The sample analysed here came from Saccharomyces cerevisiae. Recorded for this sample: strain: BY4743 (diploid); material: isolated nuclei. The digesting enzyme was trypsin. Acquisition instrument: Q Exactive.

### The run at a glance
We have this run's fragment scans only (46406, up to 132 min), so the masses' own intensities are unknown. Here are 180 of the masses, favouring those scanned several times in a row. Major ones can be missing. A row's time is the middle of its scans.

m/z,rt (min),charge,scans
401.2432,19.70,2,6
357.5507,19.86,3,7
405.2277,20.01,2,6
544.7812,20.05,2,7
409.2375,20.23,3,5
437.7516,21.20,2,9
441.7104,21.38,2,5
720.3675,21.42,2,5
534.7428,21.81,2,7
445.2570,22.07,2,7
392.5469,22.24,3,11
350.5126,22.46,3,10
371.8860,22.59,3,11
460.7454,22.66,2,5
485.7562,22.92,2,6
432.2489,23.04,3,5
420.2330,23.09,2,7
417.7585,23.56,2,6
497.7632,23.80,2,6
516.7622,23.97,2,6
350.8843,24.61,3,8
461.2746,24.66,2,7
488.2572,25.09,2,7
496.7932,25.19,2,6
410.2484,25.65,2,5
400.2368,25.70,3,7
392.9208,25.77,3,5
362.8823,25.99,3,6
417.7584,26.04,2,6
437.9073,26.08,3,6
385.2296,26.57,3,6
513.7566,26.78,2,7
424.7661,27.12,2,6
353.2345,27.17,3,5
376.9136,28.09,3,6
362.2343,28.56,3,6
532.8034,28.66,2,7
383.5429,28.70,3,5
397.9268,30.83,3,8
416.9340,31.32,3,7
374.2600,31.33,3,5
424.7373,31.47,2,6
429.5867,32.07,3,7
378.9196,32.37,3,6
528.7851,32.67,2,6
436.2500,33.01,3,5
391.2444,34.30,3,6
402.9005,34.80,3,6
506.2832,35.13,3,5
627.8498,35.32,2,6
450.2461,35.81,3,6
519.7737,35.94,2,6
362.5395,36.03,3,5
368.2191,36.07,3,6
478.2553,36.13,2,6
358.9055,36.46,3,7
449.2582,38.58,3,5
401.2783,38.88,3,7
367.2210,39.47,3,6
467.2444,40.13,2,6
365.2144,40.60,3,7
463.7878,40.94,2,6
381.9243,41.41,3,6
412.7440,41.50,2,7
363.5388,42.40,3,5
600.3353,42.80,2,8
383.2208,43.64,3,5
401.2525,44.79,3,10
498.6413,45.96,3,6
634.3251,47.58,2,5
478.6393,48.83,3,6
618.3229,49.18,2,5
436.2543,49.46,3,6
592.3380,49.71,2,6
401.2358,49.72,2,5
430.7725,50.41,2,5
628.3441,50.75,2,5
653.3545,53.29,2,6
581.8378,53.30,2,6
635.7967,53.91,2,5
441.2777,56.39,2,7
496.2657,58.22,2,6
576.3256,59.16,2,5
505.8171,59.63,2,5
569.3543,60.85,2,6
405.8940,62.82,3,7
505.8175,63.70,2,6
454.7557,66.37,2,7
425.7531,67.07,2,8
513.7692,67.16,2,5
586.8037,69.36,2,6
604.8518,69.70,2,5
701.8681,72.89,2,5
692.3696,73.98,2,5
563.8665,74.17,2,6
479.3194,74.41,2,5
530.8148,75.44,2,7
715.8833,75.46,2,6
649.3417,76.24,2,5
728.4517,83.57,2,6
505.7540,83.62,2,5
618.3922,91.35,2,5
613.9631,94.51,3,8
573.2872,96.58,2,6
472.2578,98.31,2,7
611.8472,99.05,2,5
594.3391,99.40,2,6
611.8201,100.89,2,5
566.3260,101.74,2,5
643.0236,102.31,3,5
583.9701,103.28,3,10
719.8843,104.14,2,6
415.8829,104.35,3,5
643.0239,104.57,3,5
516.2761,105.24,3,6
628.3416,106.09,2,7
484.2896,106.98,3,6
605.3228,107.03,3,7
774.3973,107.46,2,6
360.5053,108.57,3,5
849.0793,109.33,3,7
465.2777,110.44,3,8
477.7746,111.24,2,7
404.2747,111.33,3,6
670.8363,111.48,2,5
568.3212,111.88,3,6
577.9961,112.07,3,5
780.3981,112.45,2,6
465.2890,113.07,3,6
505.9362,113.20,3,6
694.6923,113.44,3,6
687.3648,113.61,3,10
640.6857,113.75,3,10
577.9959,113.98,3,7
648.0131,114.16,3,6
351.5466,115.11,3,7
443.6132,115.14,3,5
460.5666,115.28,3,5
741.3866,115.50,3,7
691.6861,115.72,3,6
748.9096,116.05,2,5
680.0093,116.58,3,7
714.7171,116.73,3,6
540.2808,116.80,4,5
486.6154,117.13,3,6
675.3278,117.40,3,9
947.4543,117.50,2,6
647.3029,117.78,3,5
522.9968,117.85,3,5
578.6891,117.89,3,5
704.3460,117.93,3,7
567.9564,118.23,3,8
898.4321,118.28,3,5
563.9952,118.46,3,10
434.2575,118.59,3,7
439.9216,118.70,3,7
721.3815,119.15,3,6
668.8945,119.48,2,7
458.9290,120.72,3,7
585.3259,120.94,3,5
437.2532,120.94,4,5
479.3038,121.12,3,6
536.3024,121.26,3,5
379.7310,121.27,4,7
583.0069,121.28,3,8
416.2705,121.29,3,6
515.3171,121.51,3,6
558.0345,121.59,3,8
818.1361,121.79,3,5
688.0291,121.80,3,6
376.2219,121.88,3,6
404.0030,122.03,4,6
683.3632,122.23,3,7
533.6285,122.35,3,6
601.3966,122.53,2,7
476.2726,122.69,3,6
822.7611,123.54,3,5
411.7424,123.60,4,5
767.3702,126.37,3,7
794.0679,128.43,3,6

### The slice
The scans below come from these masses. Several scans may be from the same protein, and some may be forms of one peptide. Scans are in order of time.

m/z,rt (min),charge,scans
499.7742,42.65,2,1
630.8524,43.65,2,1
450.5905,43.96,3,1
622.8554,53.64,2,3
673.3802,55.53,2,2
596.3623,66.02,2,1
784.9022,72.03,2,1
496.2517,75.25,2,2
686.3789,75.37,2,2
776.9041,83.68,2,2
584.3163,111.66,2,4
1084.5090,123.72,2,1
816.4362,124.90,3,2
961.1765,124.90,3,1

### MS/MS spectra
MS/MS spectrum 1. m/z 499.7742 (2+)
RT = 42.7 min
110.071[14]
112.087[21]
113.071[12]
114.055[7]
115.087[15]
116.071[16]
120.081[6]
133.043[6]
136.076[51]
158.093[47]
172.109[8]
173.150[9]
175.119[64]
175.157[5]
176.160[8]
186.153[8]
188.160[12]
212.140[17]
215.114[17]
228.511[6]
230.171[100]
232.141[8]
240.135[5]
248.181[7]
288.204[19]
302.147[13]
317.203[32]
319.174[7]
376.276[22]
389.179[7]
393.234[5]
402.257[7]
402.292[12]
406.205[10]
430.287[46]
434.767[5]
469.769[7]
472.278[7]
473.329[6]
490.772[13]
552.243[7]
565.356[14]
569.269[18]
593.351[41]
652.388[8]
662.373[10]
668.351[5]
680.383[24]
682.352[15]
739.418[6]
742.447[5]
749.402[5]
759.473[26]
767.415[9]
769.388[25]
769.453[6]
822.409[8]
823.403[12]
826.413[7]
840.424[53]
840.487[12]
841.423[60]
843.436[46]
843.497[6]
Proposed peptide: [+229.1629]-SLYSSGR
Confidence in the match: 99%
Protein: Actin (ACT1, P60010)
Peaks accounted for: 112.087 [immonium R-NH3], 136.076 [immonium Y], 158.093 [y1-NH3+], 175.119 [y1+], 215.114 [y2-NH3+], 230.171 [whole tag], 232.141 [y2+], 302.147 [y3-NH3+], 317.203 [b1+], 319.174 [y3+], 389.179 [y4-NH3+], 402.292 [a2+], 406.205 [y4+], 430.287 [b2+], 490.772 [precursor-H2O++], 552.243 [y5-NH3+], 565.356 [a3+], 569.269 [y5+], 593.351 [b3+], 652.388 [a4+], 662.373 [b4-H2O+], 680.383 [b4+], 682.352 [y6+], 739.418 [a5+], 749.402 [b5-H2O+], 767.415 [b5+]

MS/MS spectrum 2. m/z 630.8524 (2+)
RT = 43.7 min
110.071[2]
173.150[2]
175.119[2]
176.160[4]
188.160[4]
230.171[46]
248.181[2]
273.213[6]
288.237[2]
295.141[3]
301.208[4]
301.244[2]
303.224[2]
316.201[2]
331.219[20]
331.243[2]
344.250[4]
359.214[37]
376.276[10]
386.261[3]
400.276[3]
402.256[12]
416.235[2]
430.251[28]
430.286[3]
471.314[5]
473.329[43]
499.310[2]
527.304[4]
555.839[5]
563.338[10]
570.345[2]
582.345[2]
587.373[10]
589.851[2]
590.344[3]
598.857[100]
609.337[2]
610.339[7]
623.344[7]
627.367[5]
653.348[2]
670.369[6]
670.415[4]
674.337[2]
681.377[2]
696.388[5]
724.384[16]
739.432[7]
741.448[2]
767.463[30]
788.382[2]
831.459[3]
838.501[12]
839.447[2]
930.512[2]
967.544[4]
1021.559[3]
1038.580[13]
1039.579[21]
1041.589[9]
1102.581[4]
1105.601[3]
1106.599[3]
Proposed peptide: [+229.1629]-EAPM[+15.9949]NPK[+229.1629]
Confidence in the match: 99%
Protein: Actin (ACT1, P60010)
Peaks accounted for: 230.171 [whole tag], 331.219 [a1+], 359.214 [b1+], 376.276 [y1+], 402.256 [a2+], 416.235 [y5++], 430.251 [b2+], 473.329 [y2+], 499.310 [a3+], 527.304 [b3+], 570.345 [y3-NH3+], 587.373 [y3+], 598.857 [precursor-CH4SO++], 610.339 [b4-CH4SO+], 670.415 [y4-CH4SO+], 674.337 [b4+], 724.384 [b5-CH4SO+], 767.463 [y5-CH4SO+], 788.382 [b5+], 831.459 [y5+], 838.501 [y6-CH4SO+]

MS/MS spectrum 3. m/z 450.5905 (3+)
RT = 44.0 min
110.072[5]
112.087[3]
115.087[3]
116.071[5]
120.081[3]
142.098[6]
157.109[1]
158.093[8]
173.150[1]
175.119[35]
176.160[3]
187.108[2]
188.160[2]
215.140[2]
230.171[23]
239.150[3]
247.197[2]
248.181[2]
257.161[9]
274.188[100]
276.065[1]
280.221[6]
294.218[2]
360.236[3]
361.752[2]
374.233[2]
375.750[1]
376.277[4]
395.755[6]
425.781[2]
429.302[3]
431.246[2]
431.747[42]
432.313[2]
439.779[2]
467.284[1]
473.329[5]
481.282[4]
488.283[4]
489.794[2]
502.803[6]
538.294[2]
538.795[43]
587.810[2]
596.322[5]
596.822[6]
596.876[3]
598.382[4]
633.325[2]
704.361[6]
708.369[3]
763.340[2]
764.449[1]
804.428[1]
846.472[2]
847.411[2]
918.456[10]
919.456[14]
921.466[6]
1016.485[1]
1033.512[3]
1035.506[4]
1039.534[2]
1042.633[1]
Proposed peptide: [+229.1629]-K[+229.1629]C[+57.0215]DVDVR
Confidence in the match: 99%
Protein: Actin (ACT1, P60010)
Peaks accounted for: 112.087 [immonium R-NH3], 157.109 [y1-H2O+], 158.093 [y1-NH3+], 175.119 [y1+], 230.171 [whole tag], 257.161 [y2-NH3+], 274.188 [y2+], 276.065 [internal-C[+57.0215]D], 294.218 [b1++], 374.233 [b2++], 431.747 [b3++], 481.282 [b4++], 488.283 [y4+], 538.795 [b5++], 763.340 [y6+]

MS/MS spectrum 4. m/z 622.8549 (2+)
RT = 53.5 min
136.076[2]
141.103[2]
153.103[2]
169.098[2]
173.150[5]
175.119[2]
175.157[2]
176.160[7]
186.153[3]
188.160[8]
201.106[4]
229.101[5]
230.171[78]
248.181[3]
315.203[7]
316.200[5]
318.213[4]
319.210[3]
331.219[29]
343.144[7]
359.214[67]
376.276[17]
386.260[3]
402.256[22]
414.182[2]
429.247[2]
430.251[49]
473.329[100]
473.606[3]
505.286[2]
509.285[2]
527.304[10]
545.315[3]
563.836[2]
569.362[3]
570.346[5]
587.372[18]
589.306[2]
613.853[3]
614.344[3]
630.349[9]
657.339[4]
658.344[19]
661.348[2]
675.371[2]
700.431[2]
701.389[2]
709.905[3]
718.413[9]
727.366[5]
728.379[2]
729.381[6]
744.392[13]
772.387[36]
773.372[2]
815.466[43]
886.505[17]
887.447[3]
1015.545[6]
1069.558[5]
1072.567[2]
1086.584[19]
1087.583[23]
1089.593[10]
Compared with scan 2, the neutral mass is about 15.99 Da lighter. The peaks in common include scan 2's b1+, b2+, b3+, y1+, y2+ and y3+. Shifted by that mass: scan 2's b4+ to 658.344, b5+ to 772.387, y5+ to 815.466.
Proposed peptide: [+229.1629]-EAPMNPK[+229.1629]
Confidence in the match: 99%
Protein: Actin (ACT1, P60010)
Peaks accounted for: 141.103 [internal-AP-CO], 169.098 [internal-AP], 201.106 [internal-PM-CO], 229.101 [internal-PM], 230.171 [whole tag], 331.219 [a1+], 343.144 [internal-PMN], 359.214 [b1+], 376.276 [y1+], 402.256 [a2+], 414.182 [internal-APMN], 430.251 [b2+], 473.329 [y2+], 527.304 [b3+], 569.362 [y3-H2O+], 570.346 [y3-NH3+], 587.372 [y3+], 613.853 [precursor-H2O++], 614.344 [precursor-NH3++], 630.349 [a4+], 658.344 [b4+], 701.389 [y4-NH3+], 718.413 [y4+], 744.392 [a5+], 772.387 [b5+], 815.466 [y5+], 886.505 [y6+]

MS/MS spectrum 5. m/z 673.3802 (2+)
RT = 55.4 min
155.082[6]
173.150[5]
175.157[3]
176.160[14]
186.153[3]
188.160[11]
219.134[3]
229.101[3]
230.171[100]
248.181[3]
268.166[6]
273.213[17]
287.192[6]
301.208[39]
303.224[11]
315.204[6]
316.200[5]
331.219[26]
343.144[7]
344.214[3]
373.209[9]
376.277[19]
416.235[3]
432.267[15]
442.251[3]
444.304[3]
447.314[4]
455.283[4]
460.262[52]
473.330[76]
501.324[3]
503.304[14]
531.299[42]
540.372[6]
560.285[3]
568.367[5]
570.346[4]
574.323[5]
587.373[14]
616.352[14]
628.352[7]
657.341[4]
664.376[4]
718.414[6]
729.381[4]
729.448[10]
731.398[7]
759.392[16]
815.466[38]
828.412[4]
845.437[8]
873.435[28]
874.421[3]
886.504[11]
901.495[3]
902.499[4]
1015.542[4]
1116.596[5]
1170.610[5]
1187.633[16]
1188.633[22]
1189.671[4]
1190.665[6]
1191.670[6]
Compared with scan 4, the neutral mass is about 101.05 Da heavier. Recurring here: scan 4's y1+, y2+, y3+, y4+, y5+ and y6+. Shifted by that mass: that scan's b1+ to 460.262 (b2+ here), b2+ to 531.299 (b3+ here), b3+ to 628.352 (b4+ here), b4+ to 759.392 (b5+ here), b5+ to 873.435 (b6+ here).
Proposed peptide: [+229.1629]-TEAPMNPK[+229.1629]
Confidence in the match: 99%
Protein: Actin (ACT1, P60010)
Peaks accounted for: 229.101 [internal-PM], 230.171 [whole tag], 303.224 [a1+], 331.219 [b1+], 343.144 [internal-PMN], 376.277 [y1+], 432.267 [a2+], 442.251 [b2-H2O+], 460.262 [b2+], 473.330 [y2+], 503.304 [a3+], 531.299 [b3+], 570.346 [y3-NH3+], 587.373 [y3+], 628.352 [b4+], 664.376 [precursor-H2O++], 718.414 [y4+], 731.398 [a5+], 759.392 [b5+], 815.466 [y5+], 845.437 [a6+], 873.435 [b6+], 886.504 [y6+], 1015.542 [y7+]

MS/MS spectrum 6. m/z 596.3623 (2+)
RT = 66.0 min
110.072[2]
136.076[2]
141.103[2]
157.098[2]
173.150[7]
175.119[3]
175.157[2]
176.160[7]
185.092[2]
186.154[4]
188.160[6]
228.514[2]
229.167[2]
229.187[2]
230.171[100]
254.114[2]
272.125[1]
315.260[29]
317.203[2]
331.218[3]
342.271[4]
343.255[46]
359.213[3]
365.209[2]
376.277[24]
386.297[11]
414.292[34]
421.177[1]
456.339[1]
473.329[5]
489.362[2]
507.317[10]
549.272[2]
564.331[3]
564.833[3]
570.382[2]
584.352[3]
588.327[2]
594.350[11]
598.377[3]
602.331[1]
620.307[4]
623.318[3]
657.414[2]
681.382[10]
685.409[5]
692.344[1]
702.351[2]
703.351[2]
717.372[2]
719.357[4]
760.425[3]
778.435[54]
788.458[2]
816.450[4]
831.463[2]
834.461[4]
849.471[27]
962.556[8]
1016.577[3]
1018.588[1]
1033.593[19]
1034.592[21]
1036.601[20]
Proposed peptide: [+229.1629]-LAPSSMK[+229.1629]
Confidence in the match: 99%
Protein: Actin (ACT1, P60010)
Peaks accounted for: 157.098 [internal-PS-CO], 185.092 [internal-PS], 230.171 [whole tag], 254.114 [internal-PSS-H2O], 272.125 [internal-PSS], 315.260 [a1+], 343.255 [b1+], 376.277 [y1+], 386.297 [a2+], 414.292 [b2+], 507.317 [y2+], 570.382 [a4+], 594.350 [y3+], 598.377 [b4+], 657.414 [a5+], 681.382 [y4+], 685.409 [b5+], 760.425 [y5-H2O+], 778.435 [y5+], 788.458 [a6+], 816.450 [b6+], 831.463 [y6-H2O+], 849.471 [y6+]

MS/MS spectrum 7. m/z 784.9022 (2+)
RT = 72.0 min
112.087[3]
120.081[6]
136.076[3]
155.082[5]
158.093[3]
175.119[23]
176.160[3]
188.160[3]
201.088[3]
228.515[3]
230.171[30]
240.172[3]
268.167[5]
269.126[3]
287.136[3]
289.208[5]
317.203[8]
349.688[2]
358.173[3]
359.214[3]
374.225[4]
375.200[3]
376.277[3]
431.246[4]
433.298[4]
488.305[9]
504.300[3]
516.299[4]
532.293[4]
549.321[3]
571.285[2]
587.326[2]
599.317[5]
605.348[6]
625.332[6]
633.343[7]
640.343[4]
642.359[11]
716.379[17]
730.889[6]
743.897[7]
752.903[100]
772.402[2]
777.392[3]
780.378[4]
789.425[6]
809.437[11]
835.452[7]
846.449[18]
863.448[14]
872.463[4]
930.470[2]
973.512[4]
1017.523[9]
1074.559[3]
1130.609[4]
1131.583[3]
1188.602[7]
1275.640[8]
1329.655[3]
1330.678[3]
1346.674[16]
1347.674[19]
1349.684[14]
Proposed peptide: [+229.1629]-SGGTTM[+15.9949]FPGIAER
Confidence in the match: 99%
Protein: Actin (ACT1, P60010)
Peaks accounted for: 112.087 [immonium R-NH3], 120.081 [immonium F], 158.093 [y1-NH3+], 175.119 [y1+], 230.171 [whole tag], 268.167 [internal-PGI], 287.136 [y2-NH3+], 289.208 [a1+], 317.203 [b1+], 358.173 [y3-NH3+], 374.225 [b2+], 375.200 [y3+], 431.246 [b3+], 504.300 [a4+], 532.293 [b4+], 605.348 [a5+], 625.332 [y6-NH3+], 633.343 [b5+], 642.359 [y6+], 716.379 [b6-CH4SO+], 752.903 [precursor-CH4SO++], 772.402 [y7-NH3+], 780.378 [b6+], 789.425 [y7+], 863.448 [b7-CH4SO+], 872.463 [y8-CH4SO+], 973.512 [y9-CH4SO+], 1017.523 [b9-CH4SO+], 1074.559 [y10-CH4SO+], 1130.609 [b10-CH4SO+], 1131.583 [y11-CH4SO+], 1188.602 [y12-CH4SO+]

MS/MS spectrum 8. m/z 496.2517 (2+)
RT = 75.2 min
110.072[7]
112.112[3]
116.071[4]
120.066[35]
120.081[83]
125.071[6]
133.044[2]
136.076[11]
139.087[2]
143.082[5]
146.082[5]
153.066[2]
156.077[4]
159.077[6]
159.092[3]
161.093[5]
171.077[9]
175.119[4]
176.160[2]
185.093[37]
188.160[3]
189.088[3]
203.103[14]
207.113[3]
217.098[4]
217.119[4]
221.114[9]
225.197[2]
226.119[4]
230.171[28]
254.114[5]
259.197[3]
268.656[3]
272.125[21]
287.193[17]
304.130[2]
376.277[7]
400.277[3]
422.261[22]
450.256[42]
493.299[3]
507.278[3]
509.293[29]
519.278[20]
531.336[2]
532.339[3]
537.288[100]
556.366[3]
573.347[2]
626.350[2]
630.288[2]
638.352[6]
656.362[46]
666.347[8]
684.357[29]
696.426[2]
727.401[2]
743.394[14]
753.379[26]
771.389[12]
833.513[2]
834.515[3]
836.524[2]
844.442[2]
Proposed peptide: [+229.1629]-GYSFSTT
Confidence in the match: 99%
Protein: Actin (ACT1, P60010)
Peaks accounted for: 120.066 [y1+], 120.081 [immonium F], 136.076 [immonium Y], 161.093 [internal-ST-CO], 171.077 [internal-ST-H2O], 189.088 [internal-ST], 203.103 [y2-H2O+], 221.114 [y2+], 230.171 [whole tag], 259.197 [a1+], 287.193 [b1+], 422.261 [a2+], 450.256 [b2+], 509.293 [a3+], 519.278 [b3-H2O+], 537.288 [b3+], 656.362 [a4+], 666.347 [b4-H2O+], 684.357 [b4+], 743.394 [a5+], 753.379 [b5-H2O+], 771.389 [b5+]

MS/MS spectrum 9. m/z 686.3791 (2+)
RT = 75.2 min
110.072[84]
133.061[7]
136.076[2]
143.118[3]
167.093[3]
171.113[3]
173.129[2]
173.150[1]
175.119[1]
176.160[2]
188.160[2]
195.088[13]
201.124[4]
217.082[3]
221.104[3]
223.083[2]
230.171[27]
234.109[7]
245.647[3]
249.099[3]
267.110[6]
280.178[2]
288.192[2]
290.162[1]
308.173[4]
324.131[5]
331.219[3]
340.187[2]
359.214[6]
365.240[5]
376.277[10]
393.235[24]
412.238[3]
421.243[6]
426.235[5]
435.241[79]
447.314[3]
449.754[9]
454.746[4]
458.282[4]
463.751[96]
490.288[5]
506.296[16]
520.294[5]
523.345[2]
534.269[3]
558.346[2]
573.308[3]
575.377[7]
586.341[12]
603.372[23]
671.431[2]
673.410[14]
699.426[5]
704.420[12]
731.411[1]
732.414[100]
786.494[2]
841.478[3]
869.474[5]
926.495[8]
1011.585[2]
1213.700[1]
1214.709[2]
Proposed peptide: [+229.1629]-YPIEHGIVTN
Confidence in the match: 99%
Protein: Actin (ACT1, P60010)
Peaks accounted for: 110.072 [immonium H], 133.061 [y1+], 136.076 [immonium Y], 143.118 [internal-GI-CO], 167.093 [internal-HG-CO], 171.113 [internal-GI], 173.129 [internal-VT-CO], 195.088 [internal-HG], 201.124 [internal-VT], 217.082 [y2-NH3+], 230.171 [whole tag], 234.109 [y2+], 249.099 [internal-EH-H2O], 267.110 [internal-EH], 308.173 [internal-HGI], 324.131 [internal-EHG], 340.187 [internal-PIE], 365.240 [a1+], 393.235 [b1+], 426.235 [b5-H2O++], 435.241 [b5++], 454.746 [b6-H2O++], 463.751 [b6++], 490.288 [b2+], 520.294 [b7++], 534.269 [internal-PIEHG], 575.377 [a3+], 603.372 [b3+], 704.420 [a4+], 732.414 [b4+], 841.478 [a5+], 869.474 [b5+], 926.495 [b6+]

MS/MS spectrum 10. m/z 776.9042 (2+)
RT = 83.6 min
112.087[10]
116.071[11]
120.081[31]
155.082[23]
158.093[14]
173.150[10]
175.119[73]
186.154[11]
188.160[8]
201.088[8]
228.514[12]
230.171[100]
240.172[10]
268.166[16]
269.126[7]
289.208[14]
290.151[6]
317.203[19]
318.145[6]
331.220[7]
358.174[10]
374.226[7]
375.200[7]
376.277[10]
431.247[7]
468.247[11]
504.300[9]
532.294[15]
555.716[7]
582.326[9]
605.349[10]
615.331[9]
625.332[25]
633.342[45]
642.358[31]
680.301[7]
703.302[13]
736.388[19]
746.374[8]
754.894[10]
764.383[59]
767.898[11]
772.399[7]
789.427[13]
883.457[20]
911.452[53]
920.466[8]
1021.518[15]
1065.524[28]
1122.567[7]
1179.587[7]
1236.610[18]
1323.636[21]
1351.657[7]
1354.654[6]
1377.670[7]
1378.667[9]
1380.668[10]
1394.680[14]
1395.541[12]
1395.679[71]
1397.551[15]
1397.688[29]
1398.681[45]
Relative to scan 7, this peptide measures about 16.00 Da lighter. The peaks in common include that scan's b2+, b3+, b4+, b5+, y1+, y3+, y6+ and y7+. Moved by the same mass: scan 7's b6+ to 764.383.
Proposed peptide: [+229.1629]-SGGTTMFPGIAER
Confidence in the match: 99%
Protein: Actin (ACT1, P60010)
Peaks accounted for: 112.087 [immonium R-NH3], 120.081 [immonium F], 155.082 [internal-PG], 158.093 [y1-NH3+], 175.119 [y1+], 201.088 [internal-AE], 230.171 [whole tag], 268.166 [internal-PGI], 289.208 [a1+], 317.203 [b1+], 358.174 [y3-NH3+], 374.226 [b2+], 375.200 [y3+], 431.247 [b3+], 468.247 [internal-PGIAE], 504.300 [a4+], 532.294 [b4+], 605.349 [a5+], 615.331 [b5-H2O+], 625.332 [y6-NH3+], 633.342 [b5+], 642.358 [y6+], 736.388 [a6+], 746.374 [b6-H2O+], 764.383 [b6+], 767.898 [precursor-H2O++], 772.399 [y7-NH3+], 789.427 [y7+], 883.457 [a7+], 911.452 [b7+], 920.466 [y8+], 1021.518 [y9+], 1065.524 [b9+], 1122.567 [y10+], 1179.587 [y11+], 1236.610 [y12+]

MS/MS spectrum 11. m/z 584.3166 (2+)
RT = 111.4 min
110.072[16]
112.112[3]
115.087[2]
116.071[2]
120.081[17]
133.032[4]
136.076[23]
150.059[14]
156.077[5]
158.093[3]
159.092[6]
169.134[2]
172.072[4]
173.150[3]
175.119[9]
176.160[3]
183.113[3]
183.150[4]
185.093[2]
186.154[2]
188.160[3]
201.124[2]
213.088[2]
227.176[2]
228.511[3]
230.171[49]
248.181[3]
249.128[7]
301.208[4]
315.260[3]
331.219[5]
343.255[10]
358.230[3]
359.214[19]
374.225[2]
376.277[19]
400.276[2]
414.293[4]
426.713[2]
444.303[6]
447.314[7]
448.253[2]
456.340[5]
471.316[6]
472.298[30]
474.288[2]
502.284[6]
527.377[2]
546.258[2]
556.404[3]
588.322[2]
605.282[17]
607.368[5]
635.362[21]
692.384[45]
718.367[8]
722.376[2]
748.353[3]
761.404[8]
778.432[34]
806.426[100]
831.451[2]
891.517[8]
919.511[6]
Proposed peptide: [+229.1629]-ELYGNIVM
Confidence in the match: 99%
Protein: Actin (ACT1, P60010)
Peaks accounted for: 136.076 [immonium Y], 150.059 [y1+], 172.072 [internal-GN], 230.171 [whole tag], 249.128 [y2+], 331.219 [a1+], 359.214 [b1+], 444.303 [a2+], 472.298 [b2+], 607.368 [a3+], 635.362 [b3+], 692.384 [b4+], 778.432 [a5+], 806.426 [b5+], 891.517 [a6+], 919.511 [b6+]

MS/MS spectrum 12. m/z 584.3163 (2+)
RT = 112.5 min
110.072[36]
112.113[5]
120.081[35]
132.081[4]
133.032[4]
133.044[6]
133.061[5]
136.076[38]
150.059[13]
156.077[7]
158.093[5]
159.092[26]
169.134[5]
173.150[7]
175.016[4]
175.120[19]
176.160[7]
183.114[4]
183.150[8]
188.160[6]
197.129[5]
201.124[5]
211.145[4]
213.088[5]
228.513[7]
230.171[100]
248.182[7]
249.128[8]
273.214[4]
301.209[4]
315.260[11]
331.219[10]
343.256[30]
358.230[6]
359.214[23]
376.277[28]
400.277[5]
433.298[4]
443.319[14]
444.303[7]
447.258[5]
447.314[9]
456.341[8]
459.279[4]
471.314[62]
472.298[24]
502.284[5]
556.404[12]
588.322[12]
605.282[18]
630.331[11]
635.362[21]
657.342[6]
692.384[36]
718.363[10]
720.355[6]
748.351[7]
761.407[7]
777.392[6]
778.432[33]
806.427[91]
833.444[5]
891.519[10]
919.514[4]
Same precursor as scan 11. The peaks in common include that scan's b1+, b2+, b3+, b4+, b5+, b6+, y1+ and y2+.
Proposed peptide: [+229.1629]-ELYGNIVM
Confidence in the match: 99%
Protein: Actin (ACT1, P60010)
Peaks accounted for: 136.076 [immonium Y], 150.059 [y1+], 230.171 [whole tag], 249.128 [y2+], 331.219 [a1+], 359.214 [b1+], 444.303 [a2+], 472.298 [b2+], 635.362 [b3+], 692.384 [b4+], 778.432 [a5+], 806.427 [b5+], 891.519 [a6+], 919.514 [b6+]

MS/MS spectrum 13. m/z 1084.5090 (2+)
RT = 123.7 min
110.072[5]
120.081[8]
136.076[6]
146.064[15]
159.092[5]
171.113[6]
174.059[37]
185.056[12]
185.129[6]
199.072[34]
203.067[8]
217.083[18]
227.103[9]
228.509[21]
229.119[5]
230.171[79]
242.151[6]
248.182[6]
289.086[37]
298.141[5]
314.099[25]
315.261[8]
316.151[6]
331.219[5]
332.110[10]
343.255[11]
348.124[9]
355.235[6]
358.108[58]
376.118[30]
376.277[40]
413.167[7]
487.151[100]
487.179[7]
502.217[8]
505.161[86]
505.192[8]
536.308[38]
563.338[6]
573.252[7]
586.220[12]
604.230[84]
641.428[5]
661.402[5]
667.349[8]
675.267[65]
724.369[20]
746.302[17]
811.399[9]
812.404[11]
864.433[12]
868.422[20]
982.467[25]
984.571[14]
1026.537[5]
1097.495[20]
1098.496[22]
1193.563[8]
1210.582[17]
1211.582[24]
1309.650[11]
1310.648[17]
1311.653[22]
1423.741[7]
Proposed peptide: [+42.0106]-MDSEVAALVIDNGSGMC[+57.0215]K[+229.1629]
Confidence in the match: 99%
Protein: Actin (ACT1, P60010)
Peaks accounted for: 146.064 [a1+], 171.113 [internal-VA], 174.059 [b1+], 185.056 [internal-DS-H2O], 185.129 [internal-AL], 199.072 [internal-SE-H2O], 203.067 [internal-DS], 217.083 [internal-SE], 229.119 [internal-EV], 230.171 [whole tag], 242.151 [internal-VAA], 289.086 [b2+], 298.141 [internal-SEV-H2O], 314.099 [internal-DSE-H2O], 316.151 [internal-SEV], 332.110 [internal-DSE], 348.124 [a3+], 355.235 [internal-VAAL], 358.108 [b3-H2O+], 376.118 [b3+], 376.277 [y1+], 487.151 [b4-H2O+], 505.161 [b4+], 536.308 [y2+], 586.220 [b5-H2O+], 604.230 [b5+], 667.349 [y3+], 675.267 [b6+], 724.369 [y4+], 746.302 [b7+], 811.399 [y5+], 868.422 [y6+], 982.467 [y7+], 1097.495 [y8+], 1098.496 [y8+ 13C], 1193.563 [y9-NH3+], 1210.582 [y9+], 1211.582 [y9+ 13C], 1309.650 [y10+], 1310.648 [y10+ 13C], 1311.653 [y10+ 13C2]

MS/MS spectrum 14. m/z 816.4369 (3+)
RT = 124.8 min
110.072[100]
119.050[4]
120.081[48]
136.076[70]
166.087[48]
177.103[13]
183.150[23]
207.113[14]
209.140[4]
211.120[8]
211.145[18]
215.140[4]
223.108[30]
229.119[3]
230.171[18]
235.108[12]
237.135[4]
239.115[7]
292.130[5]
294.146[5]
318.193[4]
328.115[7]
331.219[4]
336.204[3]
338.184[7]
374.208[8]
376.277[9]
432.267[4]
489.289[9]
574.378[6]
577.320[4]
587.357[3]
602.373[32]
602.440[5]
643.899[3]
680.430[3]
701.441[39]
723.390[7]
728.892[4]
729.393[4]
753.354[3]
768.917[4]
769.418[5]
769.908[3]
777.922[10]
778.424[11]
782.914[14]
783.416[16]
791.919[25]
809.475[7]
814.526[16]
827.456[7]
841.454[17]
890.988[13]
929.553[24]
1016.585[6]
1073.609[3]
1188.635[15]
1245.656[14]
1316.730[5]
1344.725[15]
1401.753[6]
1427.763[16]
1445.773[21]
Proposed peptide: [+229.1629]-TTGIVLDSGDGVTHVVPIYAGF
Confidence in the match: 99%
Protein: Actin (ACT1, P60010)
Peaks accounted for: 110.072 [immonium H], 120.081 [immonium F], 136.076 [immonium Y], 166.087 [y1+], 183.150 [internal-PI-CO], 207.113 [internal-YA-CO], 209.140 [internal-HV-CO], 211.120 [internal-TH-CO], 211.145 [internal-PI], 223.108 [y2+], 229.119 [internal-LD], 230.171 [whole tag], 235.108 [internal-YA], 237.135 [internal-HV], 239.115 [internal-TH], 292.130 [internal-YAG], 294.146 [y3+], 331.219 [b1+], 336.204 [internal-HVV], 338.184 [internal-VTH], 374.208 [internal-PIY], 432.267 [b2+], 489.289 [b3+], 574.378 [a4+], 602.373 [b4+], 701.441 [b5+], 782.914 [b14-H2O++], 783.416 [b14-H2O++ 13C], 791.919 [b14++], 814.526 [b6+], 841.454 [b15++], 890.988 [b16++], 929.553 [b7+], 1016.585 [b8+], 1073.609 [b9+], 1188.635 [b10+], 1245.656 [b11+], 1316.730 [a12+], 1344.725 [b12+], 1427.763 [b13-H2O+], 1445.773 [b13+]

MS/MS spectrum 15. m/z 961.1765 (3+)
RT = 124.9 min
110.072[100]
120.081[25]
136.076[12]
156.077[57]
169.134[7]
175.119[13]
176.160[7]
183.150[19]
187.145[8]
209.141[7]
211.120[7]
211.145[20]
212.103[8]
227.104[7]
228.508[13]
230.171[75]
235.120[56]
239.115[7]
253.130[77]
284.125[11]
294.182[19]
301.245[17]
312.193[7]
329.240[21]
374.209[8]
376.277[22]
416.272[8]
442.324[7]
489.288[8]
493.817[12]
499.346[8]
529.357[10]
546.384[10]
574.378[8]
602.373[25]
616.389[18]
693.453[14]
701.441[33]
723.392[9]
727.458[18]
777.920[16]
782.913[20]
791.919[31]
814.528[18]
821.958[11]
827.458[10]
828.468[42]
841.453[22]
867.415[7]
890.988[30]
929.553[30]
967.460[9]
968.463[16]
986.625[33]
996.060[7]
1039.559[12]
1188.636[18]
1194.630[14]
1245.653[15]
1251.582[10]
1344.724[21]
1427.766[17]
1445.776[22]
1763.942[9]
Relative to scan 14, this peptide measures about 434.22 Da heavier. Recurring here: that scan's b7+, b10+, b11+, b12+, b13+, b14++, b15++ and b16++.
Proposed peptide: [+229.1629]-TTGIVLDSGDGVTHVVPIYAGFSLPH
Confidence in the match: 99%
Protein: Actin (ACT1, P60010)
Peaks accounted for: 110.072 [immonium H], 120.081 [immonium F], 136.076 [immonium Y], 156.077 [y1+], 183.150 [internal-PI-CO], 211.120 [internal-TH-CO], 211.145 [internal-PI], 230.171 [whole tag], 235.120 [y2-H2O+], 239.115 [internal-TH], 253.130 [y2+], 374.209 [internal-PIY], 489.288 [b3+], 574.378 [a4+], 602.373 [b4+], 701.441 [b5+], 782.913 [b14-H2O++], 791.919 [b14++], 814.528 [b6+], 841.453 [b15++], 890.988 [b16++], 929.553 [b7+], 996.060 [b18++], 1188.636 [b10+], 1245.653 [b11+], 1344.724 [b12+], 1427.766 [b13-H2O+], 1445.776 [b13+]

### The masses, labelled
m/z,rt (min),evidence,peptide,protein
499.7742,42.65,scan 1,[+229.1629]-SLYSSGR,ACT1
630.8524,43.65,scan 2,[+229.1629]-EAPM[+15.9949]NPK[+229.1629],ACT1
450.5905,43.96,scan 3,[+229.1629]-K[+229.1629]C[+57.0215]DVDVR,ACT1
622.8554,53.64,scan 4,[+229.1629]-EAPMNPK[+229.1629],ACT1
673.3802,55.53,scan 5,[+229.1629]-TEAPMNPK[+229.1629],ACT1
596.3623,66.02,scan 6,[+229.1629]-LAPSSMK[+229.1629],ACT1
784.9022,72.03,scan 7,[+229.1629]-SGGTTM[+15.9949]FPGIAER,ACT1
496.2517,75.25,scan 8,[+229.1629]-GYSFSTT,ACT1
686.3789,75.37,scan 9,[+229.1629]-YPIEHGIVTN,ACT1
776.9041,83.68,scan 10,[+229.1629]-SGGTTMFPGIAER,ACT1
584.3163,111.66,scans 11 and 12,[+229.1629]-ELYGNIVM,ACT1
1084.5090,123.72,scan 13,[+42.0106]-MDSEVAALVIDNGSGMC[+57.0215]K[+229.1629],ACT1
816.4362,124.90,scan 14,[+229.1629]-TTGIVLDSGDGVTHVVPIYAGF,ACT1
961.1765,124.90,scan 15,[+229.1629]-TTGIVLDSGDGVTHVVPIYAGFSLPH,ACT1

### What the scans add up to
- Scans 1, 2, 3, 4, 5, 6, 7, 8, 9, 10, 11, 12, 13, 14 and 15: 12 peptides of Actin (ACT1, P60010). These scans cover residues 1-18, 69-78, 106-113, 141-173, 197-203, 284-290, 292-312 and 320-326 of its 375 residues.